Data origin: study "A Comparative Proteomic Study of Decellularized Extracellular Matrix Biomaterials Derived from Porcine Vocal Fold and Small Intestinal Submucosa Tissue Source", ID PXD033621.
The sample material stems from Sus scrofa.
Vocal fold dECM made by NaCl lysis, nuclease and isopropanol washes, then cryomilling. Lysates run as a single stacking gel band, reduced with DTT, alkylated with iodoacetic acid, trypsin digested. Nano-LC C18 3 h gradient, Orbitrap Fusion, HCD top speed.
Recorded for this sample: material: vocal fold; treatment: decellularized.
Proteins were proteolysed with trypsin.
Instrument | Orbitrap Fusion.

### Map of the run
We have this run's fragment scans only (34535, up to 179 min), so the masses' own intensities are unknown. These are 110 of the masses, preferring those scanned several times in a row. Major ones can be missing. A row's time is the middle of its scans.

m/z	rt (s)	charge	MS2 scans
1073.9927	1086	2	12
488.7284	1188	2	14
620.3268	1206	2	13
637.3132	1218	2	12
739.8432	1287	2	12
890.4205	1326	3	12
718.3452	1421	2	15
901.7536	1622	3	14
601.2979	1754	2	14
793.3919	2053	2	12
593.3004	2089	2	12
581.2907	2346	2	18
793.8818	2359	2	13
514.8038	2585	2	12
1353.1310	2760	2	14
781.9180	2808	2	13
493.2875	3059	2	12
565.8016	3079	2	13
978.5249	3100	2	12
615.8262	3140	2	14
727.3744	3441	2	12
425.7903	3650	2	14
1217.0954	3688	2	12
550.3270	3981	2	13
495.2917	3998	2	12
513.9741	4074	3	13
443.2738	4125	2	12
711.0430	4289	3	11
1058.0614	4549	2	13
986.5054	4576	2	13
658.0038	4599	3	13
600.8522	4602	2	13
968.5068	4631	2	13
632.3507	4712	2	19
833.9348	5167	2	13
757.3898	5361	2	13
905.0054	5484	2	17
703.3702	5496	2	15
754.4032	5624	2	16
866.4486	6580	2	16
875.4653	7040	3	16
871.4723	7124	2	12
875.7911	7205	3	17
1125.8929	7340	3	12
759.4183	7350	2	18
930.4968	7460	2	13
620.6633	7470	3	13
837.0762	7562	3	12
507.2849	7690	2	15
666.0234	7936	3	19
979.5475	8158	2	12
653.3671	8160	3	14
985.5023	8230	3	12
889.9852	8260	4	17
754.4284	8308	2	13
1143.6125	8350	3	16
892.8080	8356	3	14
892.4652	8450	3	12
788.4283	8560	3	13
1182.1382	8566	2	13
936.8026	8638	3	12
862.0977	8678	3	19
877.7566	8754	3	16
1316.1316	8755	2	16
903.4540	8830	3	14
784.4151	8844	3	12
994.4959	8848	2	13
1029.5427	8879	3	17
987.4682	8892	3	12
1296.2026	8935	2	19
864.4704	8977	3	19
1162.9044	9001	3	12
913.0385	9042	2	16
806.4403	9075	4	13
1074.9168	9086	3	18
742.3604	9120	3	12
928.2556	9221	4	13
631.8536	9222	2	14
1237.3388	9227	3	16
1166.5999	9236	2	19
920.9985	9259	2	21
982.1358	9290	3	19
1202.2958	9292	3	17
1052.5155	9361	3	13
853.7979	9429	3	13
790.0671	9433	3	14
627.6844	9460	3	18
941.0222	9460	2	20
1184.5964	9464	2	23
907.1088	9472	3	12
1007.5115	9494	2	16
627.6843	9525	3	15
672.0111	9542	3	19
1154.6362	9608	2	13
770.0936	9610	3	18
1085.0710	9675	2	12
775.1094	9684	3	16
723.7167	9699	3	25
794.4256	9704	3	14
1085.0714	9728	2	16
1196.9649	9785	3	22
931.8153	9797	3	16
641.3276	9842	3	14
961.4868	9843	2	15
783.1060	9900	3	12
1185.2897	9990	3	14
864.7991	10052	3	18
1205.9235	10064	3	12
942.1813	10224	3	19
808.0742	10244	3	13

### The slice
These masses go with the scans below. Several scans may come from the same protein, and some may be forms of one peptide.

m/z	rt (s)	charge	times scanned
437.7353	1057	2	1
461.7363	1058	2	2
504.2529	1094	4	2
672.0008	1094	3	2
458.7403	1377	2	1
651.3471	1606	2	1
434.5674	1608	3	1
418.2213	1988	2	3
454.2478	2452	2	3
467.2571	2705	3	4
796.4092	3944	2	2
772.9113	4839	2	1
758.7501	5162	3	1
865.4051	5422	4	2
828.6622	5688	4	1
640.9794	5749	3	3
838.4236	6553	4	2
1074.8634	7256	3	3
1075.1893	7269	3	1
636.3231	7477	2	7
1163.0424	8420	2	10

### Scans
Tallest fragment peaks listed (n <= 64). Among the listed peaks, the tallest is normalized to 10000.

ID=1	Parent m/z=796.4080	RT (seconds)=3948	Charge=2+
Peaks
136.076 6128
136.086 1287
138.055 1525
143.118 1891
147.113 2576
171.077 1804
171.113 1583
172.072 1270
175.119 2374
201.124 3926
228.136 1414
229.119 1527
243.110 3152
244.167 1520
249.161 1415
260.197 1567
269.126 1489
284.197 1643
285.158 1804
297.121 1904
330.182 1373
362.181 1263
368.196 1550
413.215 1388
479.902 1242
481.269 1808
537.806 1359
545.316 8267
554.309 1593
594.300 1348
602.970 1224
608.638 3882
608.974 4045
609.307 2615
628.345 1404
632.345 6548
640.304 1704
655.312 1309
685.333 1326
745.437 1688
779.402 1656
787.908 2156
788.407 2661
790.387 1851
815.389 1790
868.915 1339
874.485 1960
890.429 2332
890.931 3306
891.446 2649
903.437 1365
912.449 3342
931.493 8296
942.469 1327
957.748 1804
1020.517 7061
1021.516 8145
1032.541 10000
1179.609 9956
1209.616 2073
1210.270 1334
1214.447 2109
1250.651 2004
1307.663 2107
Likeliest peptide: VANGAFTGEISPGMIK (confidence 0.99)
From: a variant or close relative of Triosephosphate isomerase (TPI1, Q29371)
Matched peaks:
143.118 → a2
147.113 → y1
171.113 → b2
243.110 → ANG internal
260.197 → y2
285.158 → b3
413.215 → b5
545.316 → y5
632.345 → y6
745.437 → y7
787.908 → p-17^2
788.407 → p-17^2+i
931.493 → y9
942.469 → b10-18
1032.541 → y10
1179.609 → y11
1250.651 → y12
1307.663 → y13

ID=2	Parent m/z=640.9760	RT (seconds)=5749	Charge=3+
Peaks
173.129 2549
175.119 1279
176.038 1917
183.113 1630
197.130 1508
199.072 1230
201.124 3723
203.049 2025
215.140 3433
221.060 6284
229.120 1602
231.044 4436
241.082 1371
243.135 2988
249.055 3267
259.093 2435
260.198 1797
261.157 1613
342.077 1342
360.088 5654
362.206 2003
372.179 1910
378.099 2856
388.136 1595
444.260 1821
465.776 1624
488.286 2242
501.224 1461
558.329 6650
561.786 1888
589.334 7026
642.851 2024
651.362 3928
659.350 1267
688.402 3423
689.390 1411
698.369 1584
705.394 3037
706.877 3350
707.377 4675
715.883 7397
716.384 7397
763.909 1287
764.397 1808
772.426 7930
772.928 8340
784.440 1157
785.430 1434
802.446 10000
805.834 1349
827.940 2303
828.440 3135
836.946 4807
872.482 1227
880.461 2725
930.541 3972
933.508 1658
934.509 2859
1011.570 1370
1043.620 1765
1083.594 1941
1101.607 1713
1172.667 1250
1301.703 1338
Likeliest peptide: C[Carboxymethyl]SELEEELKNVTNNLK (confidence 0.99)
From: a variant or close relative of Tropomyosin alpha-4 chain (TPM1, A0A4X1TY88)
Matched peaks:
173.129 → VT-28 internal
183.113 → VT-18 internal
201.124 → VT internal
215.140 → EL-28 internal
221.060 → a2
231.044 → b2-18
241.082 → EE-18 internal
243.135 → EL internal
249.055 → b2
259.093 → EE internal
260.198 → y2
360.088 → b3-18
372.179 → ELE internal
378.099 → b3
388.136 → EEE internal
465.776 → y8^2
488.286 → y4
501.224 → ELEE internal
589.334 → y5
642.851 → y11-17^2
651.362 → y11^2
688.402 → y6
706.877 → y12-18^2
707.377 → y12-18^2+i
715.883 → y12^2
716.384 → y12^2+i
763.909 → y13-17^2
772.426 → y13^2
772.928 → y13^2+i
784.440 → y7-18
802.446 → y7
827.940 → y14-18^2
828.440 → y14-17^2
836.946 → y14^2
880.461 → y15^2
930.541 → y8
1043.620 → y9
1172.667 → y10
1301.703 → y11

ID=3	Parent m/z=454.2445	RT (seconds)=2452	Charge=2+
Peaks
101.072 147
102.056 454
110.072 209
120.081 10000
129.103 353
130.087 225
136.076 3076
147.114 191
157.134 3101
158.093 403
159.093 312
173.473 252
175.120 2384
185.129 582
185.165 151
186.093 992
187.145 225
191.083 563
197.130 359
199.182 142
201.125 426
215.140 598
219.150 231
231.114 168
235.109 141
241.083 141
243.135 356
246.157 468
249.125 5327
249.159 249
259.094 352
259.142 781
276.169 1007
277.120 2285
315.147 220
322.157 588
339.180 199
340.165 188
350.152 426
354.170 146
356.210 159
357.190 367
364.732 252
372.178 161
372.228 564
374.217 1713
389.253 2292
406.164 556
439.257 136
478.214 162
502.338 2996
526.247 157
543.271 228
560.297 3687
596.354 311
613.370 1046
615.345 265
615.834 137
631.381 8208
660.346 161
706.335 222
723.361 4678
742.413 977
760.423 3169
Likeliest peptide: no confident match

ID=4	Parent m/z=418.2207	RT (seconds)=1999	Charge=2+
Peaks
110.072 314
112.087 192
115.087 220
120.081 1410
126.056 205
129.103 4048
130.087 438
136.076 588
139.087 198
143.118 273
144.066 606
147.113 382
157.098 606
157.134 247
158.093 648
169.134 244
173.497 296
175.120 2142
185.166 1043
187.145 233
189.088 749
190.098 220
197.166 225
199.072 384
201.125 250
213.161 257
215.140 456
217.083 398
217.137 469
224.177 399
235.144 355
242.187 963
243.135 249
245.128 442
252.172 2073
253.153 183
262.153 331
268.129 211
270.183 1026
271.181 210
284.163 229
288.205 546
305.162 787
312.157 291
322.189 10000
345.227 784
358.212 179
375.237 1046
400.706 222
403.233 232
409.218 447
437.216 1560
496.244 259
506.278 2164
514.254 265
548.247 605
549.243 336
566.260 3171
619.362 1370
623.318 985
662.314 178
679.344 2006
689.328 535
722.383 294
Likeliest peptide: GVLEDFR (confidence 0.99)
From: Interphotoreceptor matrix proteoglycan 1 (IMPG1, A0A5G2QNI9)
Matched peaks:
112.087 → imm. R-17
120.081 → imm. F
129.103 → a2
139.087 → b2-18
157.098 → b2
158.093 → y1-17
175.120 → y1
185.166 → VL-28 internal
213.161 → VL internal
215.140 → LE-28 internal
242.187 → a3
243.135 → LE internal
252.172 → b3-18
270.183 → b3
305.162 → y2-17
322.189 → y2
409.218 → p-18^2
437.216 → y3
496.244 → b5-18
514.254 → b5
548.247 → y4-18
566.260 → y4
662.314 → y5-17
679.344 → y5

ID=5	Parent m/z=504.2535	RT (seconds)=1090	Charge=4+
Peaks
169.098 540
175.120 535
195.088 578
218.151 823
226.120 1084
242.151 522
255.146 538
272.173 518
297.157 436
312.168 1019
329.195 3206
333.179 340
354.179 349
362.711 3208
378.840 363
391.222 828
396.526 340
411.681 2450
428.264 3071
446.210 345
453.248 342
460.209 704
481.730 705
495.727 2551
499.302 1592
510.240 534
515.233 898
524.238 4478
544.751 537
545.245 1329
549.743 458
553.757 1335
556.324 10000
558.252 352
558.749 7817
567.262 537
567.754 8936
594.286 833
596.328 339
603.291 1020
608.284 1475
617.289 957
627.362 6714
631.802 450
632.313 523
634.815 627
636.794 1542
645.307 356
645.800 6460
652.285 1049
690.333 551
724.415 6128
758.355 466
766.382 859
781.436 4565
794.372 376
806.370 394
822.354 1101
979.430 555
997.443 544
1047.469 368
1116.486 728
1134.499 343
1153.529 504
Likeliest peptide: GYRADGGNAQKDGPARPQR (confidence 0.90)
From: RRM domain-containing protein (A0A8D1KCJ5)
Matched peaks:
175.120 → y1
362.711 → y6^2
391.222 → y7^2
495.727 → b10^2
545.245 → b5-18
556.324 → y4
608.284 → b12-18^2
617.289 → b12^2
627.362 → y5
636.794 → b13-18^2
645.800 → b13^2
724.415 → y6
781.436 → y7

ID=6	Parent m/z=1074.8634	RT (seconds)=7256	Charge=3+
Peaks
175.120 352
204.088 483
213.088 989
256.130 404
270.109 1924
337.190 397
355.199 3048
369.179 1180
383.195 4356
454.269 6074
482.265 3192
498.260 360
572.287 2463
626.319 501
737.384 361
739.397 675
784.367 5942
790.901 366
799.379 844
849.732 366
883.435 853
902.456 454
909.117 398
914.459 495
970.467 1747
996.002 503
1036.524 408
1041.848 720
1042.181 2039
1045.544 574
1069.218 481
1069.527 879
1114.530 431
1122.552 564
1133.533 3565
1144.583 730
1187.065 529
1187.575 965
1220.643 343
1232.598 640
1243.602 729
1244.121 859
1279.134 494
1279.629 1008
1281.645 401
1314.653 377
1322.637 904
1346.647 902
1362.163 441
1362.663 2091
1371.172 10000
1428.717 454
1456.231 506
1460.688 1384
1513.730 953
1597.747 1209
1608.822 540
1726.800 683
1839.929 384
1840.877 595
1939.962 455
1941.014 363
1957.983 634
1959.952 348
Likeliest peptide: VPDGLPSALEQLYLEHNNVYSVPDSYFR (confidence 0.99)
From: Fibromodulin (FMOD, A0A8D1W6S0)
Matched peaks:
175.120 → y1
213.088 → PD internal
256.130 → PSA internal
270.109 → PDG internal
355.199 → GLPS internal
369.179 → b4
383.195 → PDGL internal
454.269 → a5
482.265 → b5
498.260 → PSALE internal
572.287 → y4
626.319 → PSALEQ internal
737.384 → b8
784.367 → y6
799.379 → y13^2
883.435 → y7
970.467 → y8
996.002 → b18^2
1036.524 → b19-18^2
1041.848 → y27^3
1042.181 → y27^3+i
1045.544 → b19^2
1122.552 → y18^2
1133.533 → y9
1187.065 → y19^2
1187.575 → y19^2+i
1220.643 → b12
1232.598 → y10
1243.602 → y20^2
1279.134 → y21^2
1279.629 → y21^2+i
1322.637 → y22^2
1346.647 → y11
1362.163 → y23-18^2
1362.663 → y23-17^2
1371.172 → y23^2
1456.231 → y25^2
1460.688 → y12
1513.730 → y26^2
1597.747 → y13
1608.822 → b15-17
1726.800 → y14

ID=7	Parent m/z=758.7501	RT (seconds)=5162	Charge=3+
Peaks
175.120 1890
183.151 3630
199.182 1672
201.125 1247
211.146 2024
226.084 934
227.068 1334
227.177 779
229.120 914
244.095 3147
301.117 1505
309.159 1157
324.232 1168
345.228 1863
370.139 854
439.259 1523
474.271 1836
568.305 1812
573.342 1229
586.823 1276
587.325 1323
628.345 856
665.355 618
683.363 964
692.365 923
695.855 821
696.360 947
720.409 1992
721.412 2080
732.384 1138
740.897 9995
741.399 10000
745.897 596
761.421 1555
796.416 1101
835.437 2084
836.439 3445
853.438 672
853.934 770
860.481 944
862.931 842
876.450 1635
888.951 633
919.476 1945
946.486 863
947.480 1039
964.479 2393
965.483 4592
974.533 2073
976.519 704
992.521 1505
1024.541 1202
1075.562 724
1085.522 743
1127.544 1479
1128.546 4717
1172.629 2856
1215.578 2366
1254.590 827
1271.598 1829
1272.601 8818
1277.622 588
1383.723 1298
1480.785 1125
Likeliest peptide: ILPILDEPPNPTNVEESLKR (confidence 0.99)
From: Tropomodulin 3 (TMOD3, A0A8D0UIK0)
Matched peaks:
175.120 → y1
199.182 → a2
227.177 → b2
309.159 → PPN internal
324.232 → b3
439.259 → PILD internal
568.305 → PILDE internal
586.823 → y10^2
587.325 → y10^2+i
665.355 → PILDEP internal
683.363 → y12-18^2
692.365 → y12^2
732.384 → y13-17^2
740.897 → y13^2
741.399 → y13^2+i
761.421 → y6
796.416 → y14-18^2
853.934 → y15-18^2
860.481 → y7
862.931 → y15^2
919.476 → y16^2
974.533 → y8
1024.541 → y18^2
1172.629 → y10
1383.723 → y12
1480.785 → y13
Likely interfering peptide: DQGSYEDFVEGLR, charge 2, m/z 757.84; its peaks: b2 244.095, b3 301.117, y3 345.228, y4 474.271, y5 573.342, y6 720.409, y7 835.437, y8 964.479, y9 1127.544, y11 1271.598

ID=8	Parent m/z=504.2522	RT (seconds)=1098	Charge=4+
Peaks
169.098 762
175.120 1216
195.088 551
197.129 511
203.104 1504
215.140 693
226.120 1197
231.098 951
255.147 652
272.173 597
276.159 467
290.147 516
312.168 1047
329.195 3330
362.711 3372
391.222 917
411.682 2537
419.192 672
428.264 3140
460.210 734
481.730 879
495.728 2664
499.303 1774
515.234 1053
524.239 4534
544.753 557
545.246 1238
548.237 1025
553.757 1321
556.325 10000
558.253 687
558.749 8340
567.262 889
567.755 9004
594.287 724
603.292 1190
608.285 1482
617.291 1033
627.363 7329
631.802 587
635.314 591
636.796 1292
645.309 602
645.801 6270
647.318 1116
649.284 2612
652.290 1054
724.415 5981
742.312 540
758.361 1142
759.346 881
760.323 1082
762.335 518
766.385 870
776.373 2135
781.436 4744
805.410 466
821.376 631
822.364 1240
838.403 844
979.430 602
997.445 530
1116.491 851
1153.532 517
The same precursor as scan 5 and at about the same time. Recurring here: scan 5's b13^2, y1, y4, y5, y6, y6^2, y7 and y7^2.
Likeliest peptide: GYRADGGNAQKDGPARPQR (confidence 0.90)
From: RRM domain-containing protein (A0A8D1KCJ5)
Matched peaks:
169.098 → PA internal
175.120 → y1
362.711 → y6^2
391.222 → y7^2
545.246 → b5-18
556.325 → y4
627.363 → y5
645.801 → b13^2
724.415 → y6
781.436 → y7

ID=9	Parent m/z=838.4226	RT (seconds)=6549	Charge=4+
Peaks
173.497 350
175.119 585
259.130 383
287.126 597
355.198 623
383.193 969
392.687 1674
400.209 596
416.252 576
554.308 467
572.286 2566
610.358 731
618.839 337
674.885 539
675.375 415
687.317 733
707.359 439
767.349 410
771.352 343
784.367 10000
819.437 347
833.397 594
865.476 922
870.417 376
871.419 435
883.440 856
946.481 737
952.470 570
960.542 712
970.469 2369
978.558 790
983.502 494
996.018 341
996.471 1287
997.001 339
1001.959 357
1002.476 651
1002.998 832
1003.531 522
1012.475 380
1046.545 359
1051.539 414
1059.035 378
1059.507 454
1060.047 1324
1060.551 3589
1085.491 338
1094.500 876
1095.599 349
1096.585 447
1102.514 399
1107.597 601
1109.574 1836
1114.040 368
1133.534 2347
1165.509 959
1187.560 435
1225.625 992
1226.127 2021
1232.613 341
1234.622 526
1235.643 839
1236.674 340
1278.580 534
Relative to scan 6, the neutral mass is about 128.09 Da heavier. Shared peaks include scan 6's y1, y4, y6, y7, y8, y9 and y10. Moved by the same mass, divided by the ion's charge: scan 6's b5 to 610.358 (b6 here), b8 to 865.476 (b9 here), b18^2 to 1060.047 (b19^2 here), b19^2 to 1109.574 (b20^2 here).
Likeliest peptide: KVPDGLPSALEQLYLEHNNVYSVPDSYFR (confidence 0.99)
From: Fibromodulin (FMOD, A0A8D1W6S0)
Matched peaks:
175.119 → y1
355.198 → GLPS internal
383.193 → PDGL internal
392.687 → y6^2
554.308 → b11^2
572.286 → y4
610.358 → b6
674.885 → b13^2
687.317 → y5
767.349 → y6-17
784.367 → y6
865.476 → b9
883.440 → y7
952.470 → y8-18
960.542 → b10-18
970.469 → y8
978.558 → b10
1001.959 → y16^2
1051.539 → b19-17^2
1059.507 → b28^3
1060.047 → b19^2
1107.597 → b11
1109.574 → b20^2
1114.040 → y18-17^2
1133.534 → y9
1225.625 → b22-18^2
1226.127 → b22-17^2
1232.613 → y10
1234.622 → b22^2
1235.643 → b12

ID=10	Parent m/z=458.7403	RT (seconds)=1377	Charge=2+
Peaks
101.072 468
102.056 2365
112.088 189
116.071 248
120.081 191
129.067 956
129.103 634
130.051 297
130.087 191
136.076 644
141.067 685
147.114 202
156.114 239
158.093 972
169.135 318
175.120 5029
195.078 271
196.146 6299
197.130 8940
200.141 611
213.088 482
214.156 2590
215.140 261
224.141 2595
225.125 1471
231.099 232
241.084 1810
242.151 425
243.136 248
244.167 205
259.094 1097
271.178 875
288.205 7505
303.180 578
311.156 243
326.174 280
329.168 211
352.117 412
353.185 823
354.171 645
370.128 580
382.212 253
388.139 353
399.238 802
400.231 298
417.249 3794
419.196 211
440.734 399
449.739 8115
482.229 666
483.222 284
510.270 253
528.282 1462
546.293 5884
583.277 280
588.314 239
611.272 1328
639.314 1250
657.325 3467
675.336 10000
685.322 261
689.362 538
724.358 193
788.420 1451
Likeliest peptide: QLEEELR (confidence 0.85)
Matched peaks:
101.072 → a1
102.056 → imm. E
112.088 → imm. R-17
158.093 → y1-17
175.120 → y1
214.156 → a2
215.140 → LE-28 internal
224.141 → b2-18
225.125 → b2-17
231.099 → EE-28 internal
241.084 → EE-18 internal
242.151 → b2
243.136 → LE internal
259.094 → EE internal
271.178 → y2-17
288.205 → y2
329.168 → y5-18^2
353.185 → b3-18
354.171 → b3-17
370.128 → EEE-18 internal
388.139 → EEE internal
399.238 → y3-18
417.249 → y3
449.739 → p-18^2
482.229 → b4-18
528.282 → y4-18
546.293 → y4
611.272 → b5-18
657.325 → y5-18
675.336 → y5
724.358 → b6-18
788.420 → y6

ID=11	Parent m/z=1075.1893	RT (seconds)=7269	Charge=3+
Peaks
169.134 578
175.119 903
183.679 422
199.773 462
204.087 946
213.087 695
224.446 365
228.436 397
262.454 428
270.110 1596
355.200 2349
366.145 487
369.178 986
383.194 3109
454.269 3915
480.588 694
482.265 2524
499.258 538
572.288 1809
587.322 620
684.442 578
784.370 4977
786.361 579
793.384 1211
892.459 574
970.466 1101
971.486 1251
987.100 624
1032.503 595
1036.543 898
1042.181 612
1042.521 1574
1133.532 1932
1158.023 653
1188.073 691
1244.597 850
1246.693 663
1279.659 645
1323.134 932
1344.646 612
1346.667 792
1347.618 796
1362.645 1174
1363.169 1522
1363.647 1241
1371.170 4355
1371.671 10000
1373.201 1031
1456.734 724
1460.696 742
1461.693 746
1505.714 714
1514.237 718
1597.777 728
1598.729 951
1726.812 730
Likeliest peptide: VPDGLPSALEQLYLEHNN[Deamidated]VYSVPDSYFR (confidence 0.35); or VPDGLPSALEQLYLEHN[Deamidated]NVYSVPDSYFR (confidence 0.25); or VPDGLPSALEQ[Deamidated]LYLEHNNVYSVPDSYFR (confidence 0.15)
From: Fibromodulin (FMOD, A0A8D1W6S0), if the peptide is right
Matched peaks for the leading candidate:
169.134 → a2
175.119 → y1
213.087 → PD internal
270.110 → PDG internal
355.200 → GLPS internal
369.178 → b4
383.194 → PDGL internal
454.269 → a5
482.265 → b5
572.288 → y4
784.370 → y6
970.466 → y8
971.486 → y25^3
1042.181 → y27^3
1042.521 → y27^3+i
1133.532 → y9
1323.134 → y22^2
1347.618 → y11
1362.645 → y23-18^2
1363.169 → y23-17^2
1371.671 → y23^2
1456.734 → y25^2
1461.693 → y12
1505.714 → y26-17^2
1514.237 → y26^2
1598.729 → y13

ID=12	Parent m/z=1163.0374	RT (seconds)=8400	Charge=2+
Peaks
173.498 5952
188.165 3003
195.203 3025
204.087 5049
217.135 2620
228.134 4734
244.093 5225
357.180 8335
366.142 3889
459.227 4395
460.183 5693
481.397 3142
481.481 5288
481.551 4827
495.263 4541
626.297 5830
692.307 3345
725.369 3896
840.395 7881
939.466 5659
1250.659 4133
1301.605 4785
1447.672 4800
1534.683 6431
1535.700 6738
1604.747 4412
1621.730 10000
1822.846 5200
Likeliest peptide: INEFSISSFC[Carboxymethyl]TVVDVMNFSK (confidence 0.99)
From: Fibromodulin (FMOD, A0A8D1W6S0)
Matched peaks:
228.134 → b2
244.093 → NE internal
357.180 → b3
495.263 → y4
626.297 → y5
725.369 → y6
840.395 → y7
939.466 → y8
1447.672 → y12
1534.683 → y13
1621.730 → y14

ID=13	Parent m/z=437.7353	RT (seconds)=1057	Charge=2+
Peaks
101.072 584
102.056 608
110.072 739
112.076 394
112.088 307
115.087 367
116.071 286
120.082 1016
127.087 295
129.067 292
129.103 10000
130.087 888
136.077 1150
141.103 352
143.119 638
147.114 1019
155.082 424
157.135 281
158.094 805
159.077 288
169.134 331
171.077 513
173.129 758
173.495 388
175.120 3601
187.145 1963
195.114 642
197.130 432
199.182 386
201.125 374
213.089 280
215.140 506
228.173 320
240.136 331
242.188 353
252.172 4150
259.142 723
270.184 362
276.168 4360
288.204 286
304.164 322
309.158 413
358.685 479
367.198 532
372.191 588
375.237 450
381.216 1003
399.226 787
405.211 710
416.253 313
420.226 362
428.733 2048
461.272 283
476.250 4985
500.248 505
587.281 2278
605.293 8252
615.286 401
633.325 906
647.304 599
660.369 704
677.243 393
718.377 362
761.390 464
Likeliest peptide: [Formyl]-LKEAETR (confidence 0.90)
From: Tropomyosin alpha-4 chain (TPM1, A0A4X1TY88) (or a close relative)
Matched peaks:
102.056 → imm. E
112.088 → imm. R-17
158.094 → y1-17
175.120 → y1
242.188 → a2
252.172 → b2-18
259.142 → y2-17
270.184 → b2
276.168 → y2
358.685 → y6-17^2
367.198 → y6^2
381.216 → b3-18
399.226 → b3
405.211 → y3
428.733 → p-18^2
476.250 → y4
587.281 → y5-18
605.293 → y5

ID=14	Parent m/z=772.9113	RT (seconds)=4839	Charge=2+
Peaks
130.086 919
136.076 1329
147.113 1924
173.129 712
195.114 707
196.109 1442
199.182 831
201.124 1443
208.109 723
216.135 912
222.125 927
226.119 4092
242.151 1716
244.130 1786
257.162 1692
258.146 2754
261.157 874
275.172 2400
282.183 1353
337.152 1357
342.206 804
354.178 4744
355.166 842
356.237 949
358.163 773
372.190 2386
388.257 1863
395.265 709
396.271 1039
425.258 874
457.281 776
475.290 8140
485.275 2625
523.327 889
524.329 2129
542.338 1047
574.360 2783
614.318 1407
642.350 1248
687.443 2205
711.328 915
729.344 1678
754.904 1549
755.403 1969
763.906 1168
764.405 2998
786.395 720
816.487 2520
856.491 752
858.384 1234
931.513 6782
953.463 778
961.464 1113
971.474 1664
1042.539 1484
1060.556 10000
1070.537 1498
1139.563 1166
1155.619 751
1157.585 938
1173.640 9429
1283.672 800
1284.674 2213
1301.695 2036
Likeliest peptide: [Formyl]-SKQLEDELVSLQK (confidence 0.85)
From: a variant or close relative of Tropomyosin alpha-4 chain (TPM1, A0A4X1TY88)
Matched peaks:
130.086 → y1-17
147.113 → y1
173.129 → SL-28 internal
201.124 → SL internal
216.135 → a2
226.119 → b2-18
242.151 → QL internal
244.130 → b2
257.162 → y2-18
258.146 → y2-17
275.172 → y2
342.206 → ELV internal
354.178 → b3-18
355.166 → b3-17
358.163 → LED internal
372.190 → b3
388.257 → y3
457.281 → y4-18
475.290 → y4
485.275 → b4
574.360 → y5
614.318 → b5
642.350 → y11-18^2
687.443 → y6
711.328 → b6-18
729.344 → b6
763.906 → p-18^2
764.405 → p-17^2
816.487 → y7
858.384 → b7
931.513 → y8
953.463 → b8-18
971.474 → b8
1042.539 → y9-18
1060.556 → y9
1070.537 → b9
1139.563 → b10-18
1155.619 → y10-18
1157.585 → b10
1173.640 → y10
1284.674 → y11-17
1301.695 → y11

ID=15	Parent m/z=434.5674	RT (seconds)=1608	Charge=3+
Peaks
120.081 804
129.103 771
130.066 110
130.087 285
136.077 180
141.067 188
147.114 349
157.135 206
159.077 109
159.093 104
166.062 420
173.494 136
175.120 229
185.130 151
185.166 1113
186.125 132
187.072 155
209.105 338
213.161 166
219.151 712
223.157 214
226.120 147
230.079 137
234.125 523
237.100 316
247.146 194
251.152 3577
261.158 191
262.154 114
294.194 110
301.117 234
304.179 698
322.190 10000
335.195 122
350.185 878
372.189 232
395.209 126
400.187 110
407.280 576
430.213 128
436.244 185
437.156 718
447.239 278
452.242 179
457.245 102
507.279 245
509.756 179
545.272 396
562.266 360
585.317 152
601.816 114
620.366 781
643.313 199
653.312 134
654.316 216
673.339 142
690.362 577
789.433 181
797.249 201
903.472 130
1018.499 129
Likeliest peptide: VIADNVKDWNK (confidence 0.99)
From: Triosephosphate isomerase (TPI1, Q29371)
Matched peaks:
129.103 → y1-18
130.087 → y1-17
147.114 → y1
159.093 → imm. W
185.166 → a2
213.161 → b2
261.158 → y2
430.213 → y3-17
447.239 → y3
452.242 → y7^2
509.756 → y8^2
545.272 → y9^2
562.266 → y4
601.816 → y10^2
673.339 → y5-17
690.362 → y5
789.433 → y6
903.472 → y7
1018.499 → y8

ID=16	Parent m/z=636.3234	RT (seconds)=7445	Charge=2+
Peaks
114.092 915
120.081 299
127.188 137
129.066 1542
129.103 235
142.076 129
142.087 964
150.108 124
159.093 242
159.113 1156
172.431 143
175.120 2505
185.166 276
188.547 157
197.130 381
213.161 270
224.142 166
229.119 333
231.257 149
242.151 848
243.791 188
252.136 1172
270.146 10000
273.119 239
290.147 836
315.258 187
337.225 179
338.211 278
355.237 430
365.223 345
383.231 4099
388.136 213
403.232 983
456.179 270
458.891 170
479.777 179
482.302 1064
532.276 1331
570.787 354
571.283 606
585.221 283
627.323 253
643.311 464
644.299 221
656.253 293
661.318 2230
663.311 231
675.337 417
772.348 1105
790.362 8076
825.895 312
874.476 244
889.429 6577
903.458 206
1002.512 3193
Likeliest peptide: [Formyl]-IQLVEEELDR (confidence 0.90)
From: Tropomyosin alpha-4 chain (TPM1, A0A4X1TY88) (or a close relative)
Matched peaks:
114.092 → a1
142.087 → b1
175.120 → y1
185.166 → LV-28 internal
213.161 → LV internal
229.119 → VE internal
242.151 → a2
252.136 → b2-18
270.146 → b2
273.119 → y2-17
290.147 → y2
355.237 → a3
365.223 → b3-18
383.231 → b3
388.136 → EEE internal
403.232 → y3
482.302 → b4
532.276 → y4
627.323 → p-18^2
643.311 → y5-18
661.318 → y5
772.348 → y6-18
790.362 → y6
889.429 → y7
1002.512 → y8

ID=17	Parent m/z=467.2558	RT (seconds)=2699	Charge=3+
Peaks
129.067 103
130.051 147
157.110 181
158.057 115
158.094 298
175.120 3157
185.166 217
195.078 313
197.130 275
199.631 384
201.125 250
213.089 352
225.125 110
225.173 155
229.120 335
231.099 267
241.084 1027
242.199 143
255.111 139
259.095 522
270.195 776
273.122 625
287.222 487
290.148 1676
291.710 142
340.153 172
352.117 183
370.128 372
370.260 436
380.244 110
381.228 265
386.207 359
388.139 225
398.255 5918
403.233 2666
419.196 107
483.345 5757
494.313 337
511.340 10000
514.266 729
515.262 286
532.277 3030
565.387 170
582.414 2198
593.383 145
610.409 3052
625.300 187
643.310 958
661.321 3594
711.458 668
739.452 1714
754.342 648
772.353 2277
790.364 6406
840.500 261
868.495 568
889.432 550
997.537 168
Against scan 16, this peptide measures about 128.11 Da heavier. Recurring here: scan 16's y1, y2, y3, y4, y5, y6 and y7. Shifted by that mass: scan 16's b1 to 270.195 (b2 here), b2 to 398.255 (b3 here), b3 to 511.340 (b4 here), b4 to 610.409 (b5 here).
Likeliest peptide: RIQLVEEELDR (confidence 0.99)
From: Tropomyosin alpha-4 chain (TPM1, A0A4X1TY88) (or a close relative)
Matched peaks:
157.110 → y1-18
158.094 → y1-17
175.120 → y1
199.631 → b3^2
201.125 → VE-28 internal
229.120 → VE internal
231.099 → EE-28 internal
241.084 → EE-18 internal
242.199 → a2
259.095 → EE internal
270.195 → b2
273.122 → y2-17
290.148 → y2
370.128 → EEE-18 internal
370.260 → a3
380.244 → b3-18
381.228 → b3-17
386.207 → y3-17
388.139 → EEE internal
398.255 → b3
403.233 → y3
483.345 → a4
494.313 → b4-17
511.340 → b4
514.266 → y4-18
532.277 → y4
582.414 → a5
593.383 → b5-17
610.409 → b5
643.310 → y5-18
661.321 → y5
711.458 → a6
739.452 → b6
772.353 → y6-18
790.364 → y6
840.500 → a7
868.495 → b7
889.432 → y7
997.537 → b8

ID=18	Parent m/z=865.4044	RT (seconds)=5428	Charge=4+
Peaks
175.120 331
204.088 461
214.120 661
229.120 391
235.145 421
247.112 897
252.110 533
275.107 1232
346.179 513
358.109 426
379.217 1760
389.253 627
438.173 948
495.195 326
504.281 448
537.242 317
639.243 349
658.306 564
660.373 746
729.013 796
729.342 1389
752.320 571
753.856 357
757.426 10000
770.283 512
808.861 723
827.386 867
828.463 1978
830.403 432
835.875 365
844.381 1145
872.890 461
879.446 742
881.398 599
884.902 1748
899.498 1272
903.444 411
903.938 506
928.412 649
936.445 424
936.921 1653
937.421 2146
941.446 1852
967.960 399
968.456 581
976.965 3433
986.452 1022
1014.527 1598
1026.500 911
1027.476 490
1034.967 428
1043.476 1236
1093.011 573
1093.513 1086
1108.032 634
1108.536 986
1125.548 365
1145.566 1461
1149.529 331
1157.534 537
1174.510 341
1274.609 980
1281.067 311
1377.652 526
Likeliest peptide: NHEEEMKEFSNQLAGQVNVEMDAAPGVDLTR (confidence 0.99)
From: Keratin 19 (KRT15, A0A8D1NZW0) (or a close relative)
Matched peaks:
175.120 → y1
214.120 → VN internal
229.120 → VE internal
252.110 → b2
379.217 → y7^2
389.253 → y3
504.281 → y4
639.243 → b5
660.373 → y6
729.013 → b19^3
729.342 → b19^3+i
752.320 → b12^2
757.426 → y7
770.283 → b6
808.861 → b13^2
828.463 → y8
835.875 → b14-17^2
844.381 → b14^2
872.890 → b15^2
899.498 → y9
928.412 → b16-17^2
936.921 → b16^2
937.421 → b16^2+i
986.452 → b17^2
1014.527 → y10
1034.967 → b18-17^2
1043.476 → b18^2
1093.011 → b19^2
1093.513 → b19^2+i
1145.566 → y11
1157.534 → b20^2
1274.609 → y12

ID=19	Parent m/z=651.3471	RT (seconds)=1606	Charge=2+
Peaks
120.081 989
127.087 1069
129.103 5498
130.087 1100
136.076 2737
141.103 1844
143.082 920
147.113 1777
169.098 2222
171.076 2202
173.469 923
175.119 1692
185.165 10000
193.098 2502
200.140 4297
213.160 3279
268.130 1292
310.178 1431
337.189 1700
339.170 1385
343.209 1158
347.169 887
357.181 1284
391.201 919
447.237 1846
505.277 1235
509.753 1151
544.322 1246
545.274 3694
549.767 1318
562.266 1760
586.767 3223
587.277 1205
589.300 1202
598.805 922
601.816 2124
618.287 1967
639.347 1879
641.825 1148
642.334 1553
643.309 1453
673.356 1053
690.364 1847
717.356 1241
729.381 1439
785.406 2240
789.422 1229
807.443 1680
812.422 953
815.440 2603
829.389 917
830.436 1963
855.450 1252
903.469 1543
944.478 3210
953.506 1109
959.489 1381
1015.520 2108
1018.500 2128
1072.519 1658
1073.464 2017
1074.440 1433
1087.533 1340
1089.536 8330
The same neutral mass as scan 15, in a different charge state and at about the same time. Shared peaks include that scan's y4, y5, y6, y7, y8, y8^2, y9^2 and y10^2.
Likeliest peptide: VIADNVKDWNK (confidence 0.99)
From: Triosephosphate isomerase (TPI1, Q29371)
Matched peaks:
129.103 → y1-18
130.087 → y1-17
147.113 → y1
185.165 → a2
213.160 → b2
447.237 → y3
509.753 → y8^2
545.274 → y9^2
562.266 → y4
601.816 → y10^2
642.334 → p-18^2
690.364 → y5
789.422 → y6
855.450 → b8
903.469 → y7
1018.500 → y8
1072.519 → y9-17
1089.536 → y9

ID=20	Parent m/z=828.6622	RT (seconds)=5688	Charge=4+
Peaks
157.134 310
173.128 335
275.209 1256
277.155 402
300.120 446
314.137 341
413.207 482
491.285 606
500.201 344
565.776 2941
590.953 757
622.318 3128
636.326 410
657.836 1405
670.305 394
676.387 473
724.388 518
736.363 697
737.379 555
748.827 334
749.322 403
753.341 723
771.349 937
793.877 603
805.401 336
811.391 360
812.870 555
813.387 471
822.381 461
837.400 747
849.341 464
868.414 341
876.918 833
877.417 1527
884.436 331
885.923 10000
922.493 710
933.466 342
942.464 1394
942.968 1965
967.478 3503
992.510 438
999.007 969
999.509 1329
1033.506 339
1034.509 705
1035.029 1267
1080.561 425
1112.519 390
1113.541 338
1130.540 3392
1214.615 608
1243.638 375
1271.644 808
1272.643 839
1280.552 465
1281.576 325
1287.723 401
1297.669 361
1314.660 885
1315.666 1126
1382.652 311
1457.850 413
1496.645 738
Likeliest peptide: [Acetyl]-LWTC[Carboxymethyl]HLIYLAIFC[Carboxymethyl]AGSQPNSKPSVFVMK (confidence 0.60)
From: Immunoglobulin C1-set domain-containing protein (LOC102160313, A0A8D1L1A6), if the peptide is right
Matched peaks:
565.776 → b8^2
622.318 → b9^2
657.836 → b10^2
868.414 → b13^2
942.968 → y17^2
967.478 → b7
999.509 → y18^2
1035.029 → y19^2
1112.519 → b8-18
1130.540 → b8
1243.638 → b9
1314.660 → b10
1315.666 → b10+i

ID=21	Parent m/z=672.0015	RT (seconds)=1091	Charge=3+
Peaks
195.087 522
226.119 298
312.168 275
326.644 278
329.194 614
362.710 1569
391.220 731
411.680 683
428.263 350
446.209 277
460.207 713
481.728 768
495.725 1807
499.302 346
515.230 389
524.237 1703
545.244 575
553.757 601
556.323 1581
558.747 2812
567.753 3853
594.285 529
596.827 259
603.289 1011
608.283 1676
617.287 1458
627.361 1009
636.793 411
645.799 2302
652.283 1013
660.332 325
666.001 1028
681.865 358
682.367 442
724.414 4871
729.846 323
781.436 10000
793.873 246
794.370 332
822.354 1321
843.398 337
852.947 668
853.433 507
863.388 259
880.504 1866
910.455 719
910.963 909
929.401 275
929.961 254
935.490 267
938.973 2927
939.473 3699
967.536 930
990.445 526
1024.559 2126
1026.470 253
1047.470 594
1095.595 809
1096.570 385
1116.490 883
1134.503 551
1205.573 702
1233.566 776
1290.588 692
Same neutral mass as scan 5, at another charge and at about the same time. Recurring here: that scan's b12^2, b13^2, y4, y5, y6, y6^2, y7 and y7^2.
Likeliest peptide: GYRADGGNAQKDGPARPQR (confidence 0.90)
From: RRM domain-containing protein (A0A8D1KCJ5)
Matched peaks:
226.119 → PQ internal
362.710 → y6^2
391.220 → y7^2
495.725 → b10^2
545.244 → b5-18
556.323 → y4
608.283 → b12-18^2
617.287 → b12^2
627.361 → y5
636.793 → b13-18^2
645.799 → b13^2
666.001 → p-18^3
724.414 → y6
729.846 → b15^2
781.436 → y7
990.445 → b10
1024.559 → y9
1205.573 → a12
1233.566 → b12
1290.588 → b13

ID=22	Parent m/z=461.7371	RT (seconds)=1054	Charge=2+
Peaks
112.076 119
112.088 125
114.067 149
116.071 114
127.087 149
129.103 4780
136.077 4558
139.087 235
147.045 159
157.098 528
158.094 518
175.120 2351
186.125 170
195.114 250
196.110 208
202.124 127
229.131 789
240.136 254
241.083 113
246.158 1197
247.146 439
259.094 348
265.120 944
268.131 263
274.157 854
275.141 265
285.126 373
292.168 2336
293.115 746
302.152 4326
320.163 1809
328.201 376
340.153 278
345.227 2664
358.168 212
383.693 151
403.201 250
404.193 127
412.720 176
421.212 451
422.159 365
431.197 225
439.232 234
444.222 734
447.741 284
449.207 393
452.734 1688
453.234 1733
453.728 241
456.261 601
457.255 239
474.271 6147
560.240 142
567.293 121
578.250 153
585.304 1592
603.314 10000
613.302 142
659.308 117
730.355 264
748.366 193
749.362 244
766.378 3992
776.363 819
Likeliest peptide: [Formyl]-KYEEVAR (confidence 0.90)
From: Tropomyosin alpha-4 chain (TPM1, A0A4X1TY88) (or a close relative)
Matched peaks:
112.088 → imm. R-17
129.103 → a1
136.077 → imm. Y
157.098 → b1
158.094 → y1-17
175.120 → y1
229.131 → y2-17
241.083 → EE-18 internal
246.158 → y2
259.094 → EE internal
265.120 → YE-28 internal
292.168 → a2
293.115 → YE internal
302.152 → b2-18
320.163 → b2
328.201 → y3-17
345.227 → y3
383.693 → y6^2
421.212 → a3
422.159 → YEE internal
431.197 → b3-18
449.207 → b3
452.734 → p-18^2
453.234 → p-18^2+i
456.261 → y4-18
474.271 → y4
560.240 → b4-18
578.250 → b4
585.304 → y5-18
603.314 → y5
659.308 → b5-18
748.366 → y6-18
766.378 → y6

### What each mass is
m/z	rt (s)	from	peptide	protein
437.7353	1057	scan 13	[Formyl]-LKEAETR	TPM1 (or a close relative)
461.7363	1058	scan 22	[Formyl]-KYEEVAR	TPM1 (or a close relative)
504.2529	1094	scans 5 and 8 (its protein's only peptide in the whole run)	GYRADGGNAQKDGPARPQR	RRM domain-containing protein (A0A8D1KCJ5) (rests on one peptide)
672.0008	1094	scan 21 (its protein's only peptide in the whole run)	GYRADGGNAQKDGPARPQR	RRM domain-containing protein (A0A8D1KCJ5) (rests on one peptide)
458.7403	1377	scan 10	QLEEELR	-
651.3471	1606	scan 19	VIADNVKDWNK	TPI1
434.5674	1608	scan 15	VIADNVKDWNK	TPI1
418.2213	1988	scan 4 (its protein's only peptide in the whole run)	GVLEDFR	IMPG1 (rests on one peptide)
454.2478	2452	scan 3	unlabelled	-
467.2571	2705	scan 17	RIQLVEEELDR	TPM1 (or a close relative)
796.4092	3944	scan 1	VANGAFTGEISPGMIK	a variant or close relative of TPI1
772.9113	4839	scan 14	[Formyl]-SKQLEDELVSLQK	a variant or close relative of TPM1
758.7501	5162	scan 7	ILPILDEPPNPTNVEESLKR	TMOD3
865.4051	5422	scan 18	NHEEEMKEFSNQLAGQVNVEMDAAPGVDLTR	KRT15 (or a close relative)
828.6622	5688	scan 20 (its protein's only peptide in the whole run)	[Acetyl]-LWTC[Carboxymethyl]HLIYLAIFC[Carboxymethyl]AGSQPNSKPSVFVMK (uncertain)	Immunoglobulin C1-set domain-containing protein (A0A8D1L1A6), if the peptide is right (rests on one peptide)
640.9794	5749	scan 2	C[Carboxymethyl]SELEEELKNVTNNLK	a variant or close relative of TPM1
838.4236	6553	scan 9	KVPDGLPSALEQLYLEHNNVYSVPDSYFR	FMOD
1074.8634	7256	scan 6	VPDGLPSALEQLYLEHNNVYSVPDSYFR	FMOD
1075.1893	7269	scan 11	VPDGLPSALEQLYLEHNN[Deamidated]VYSVPDSYFR (only a guess)	FMOD, if the peptide is right
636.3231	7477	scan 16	[Formyl]-IQLVEEELDR	TPM1 (or a close relative)
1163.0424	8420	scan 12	INEFSISSFC[Carboxymethyl]TVVDVMNFSK	FMOD

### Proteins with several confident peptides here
- Scans 1, 15 and 19: 2 peptides of Triosephosphate isomerase (TPI1, Q29371) or of its close relatives.
- Scans 2, 13, 14, 16, 17 and 22: 6 peptides of Tropomyosin alpha-4 chain (TPM1, A0A4X1TY88) or of its close relatives.
- Scans 6, 9 and 12: 3 peptides of Fibromodulin (FMOD, A0A8D1W6S0). These scans cover residues 237-265 and 325-344 of its 376 residues. Scan 11 may belong here too.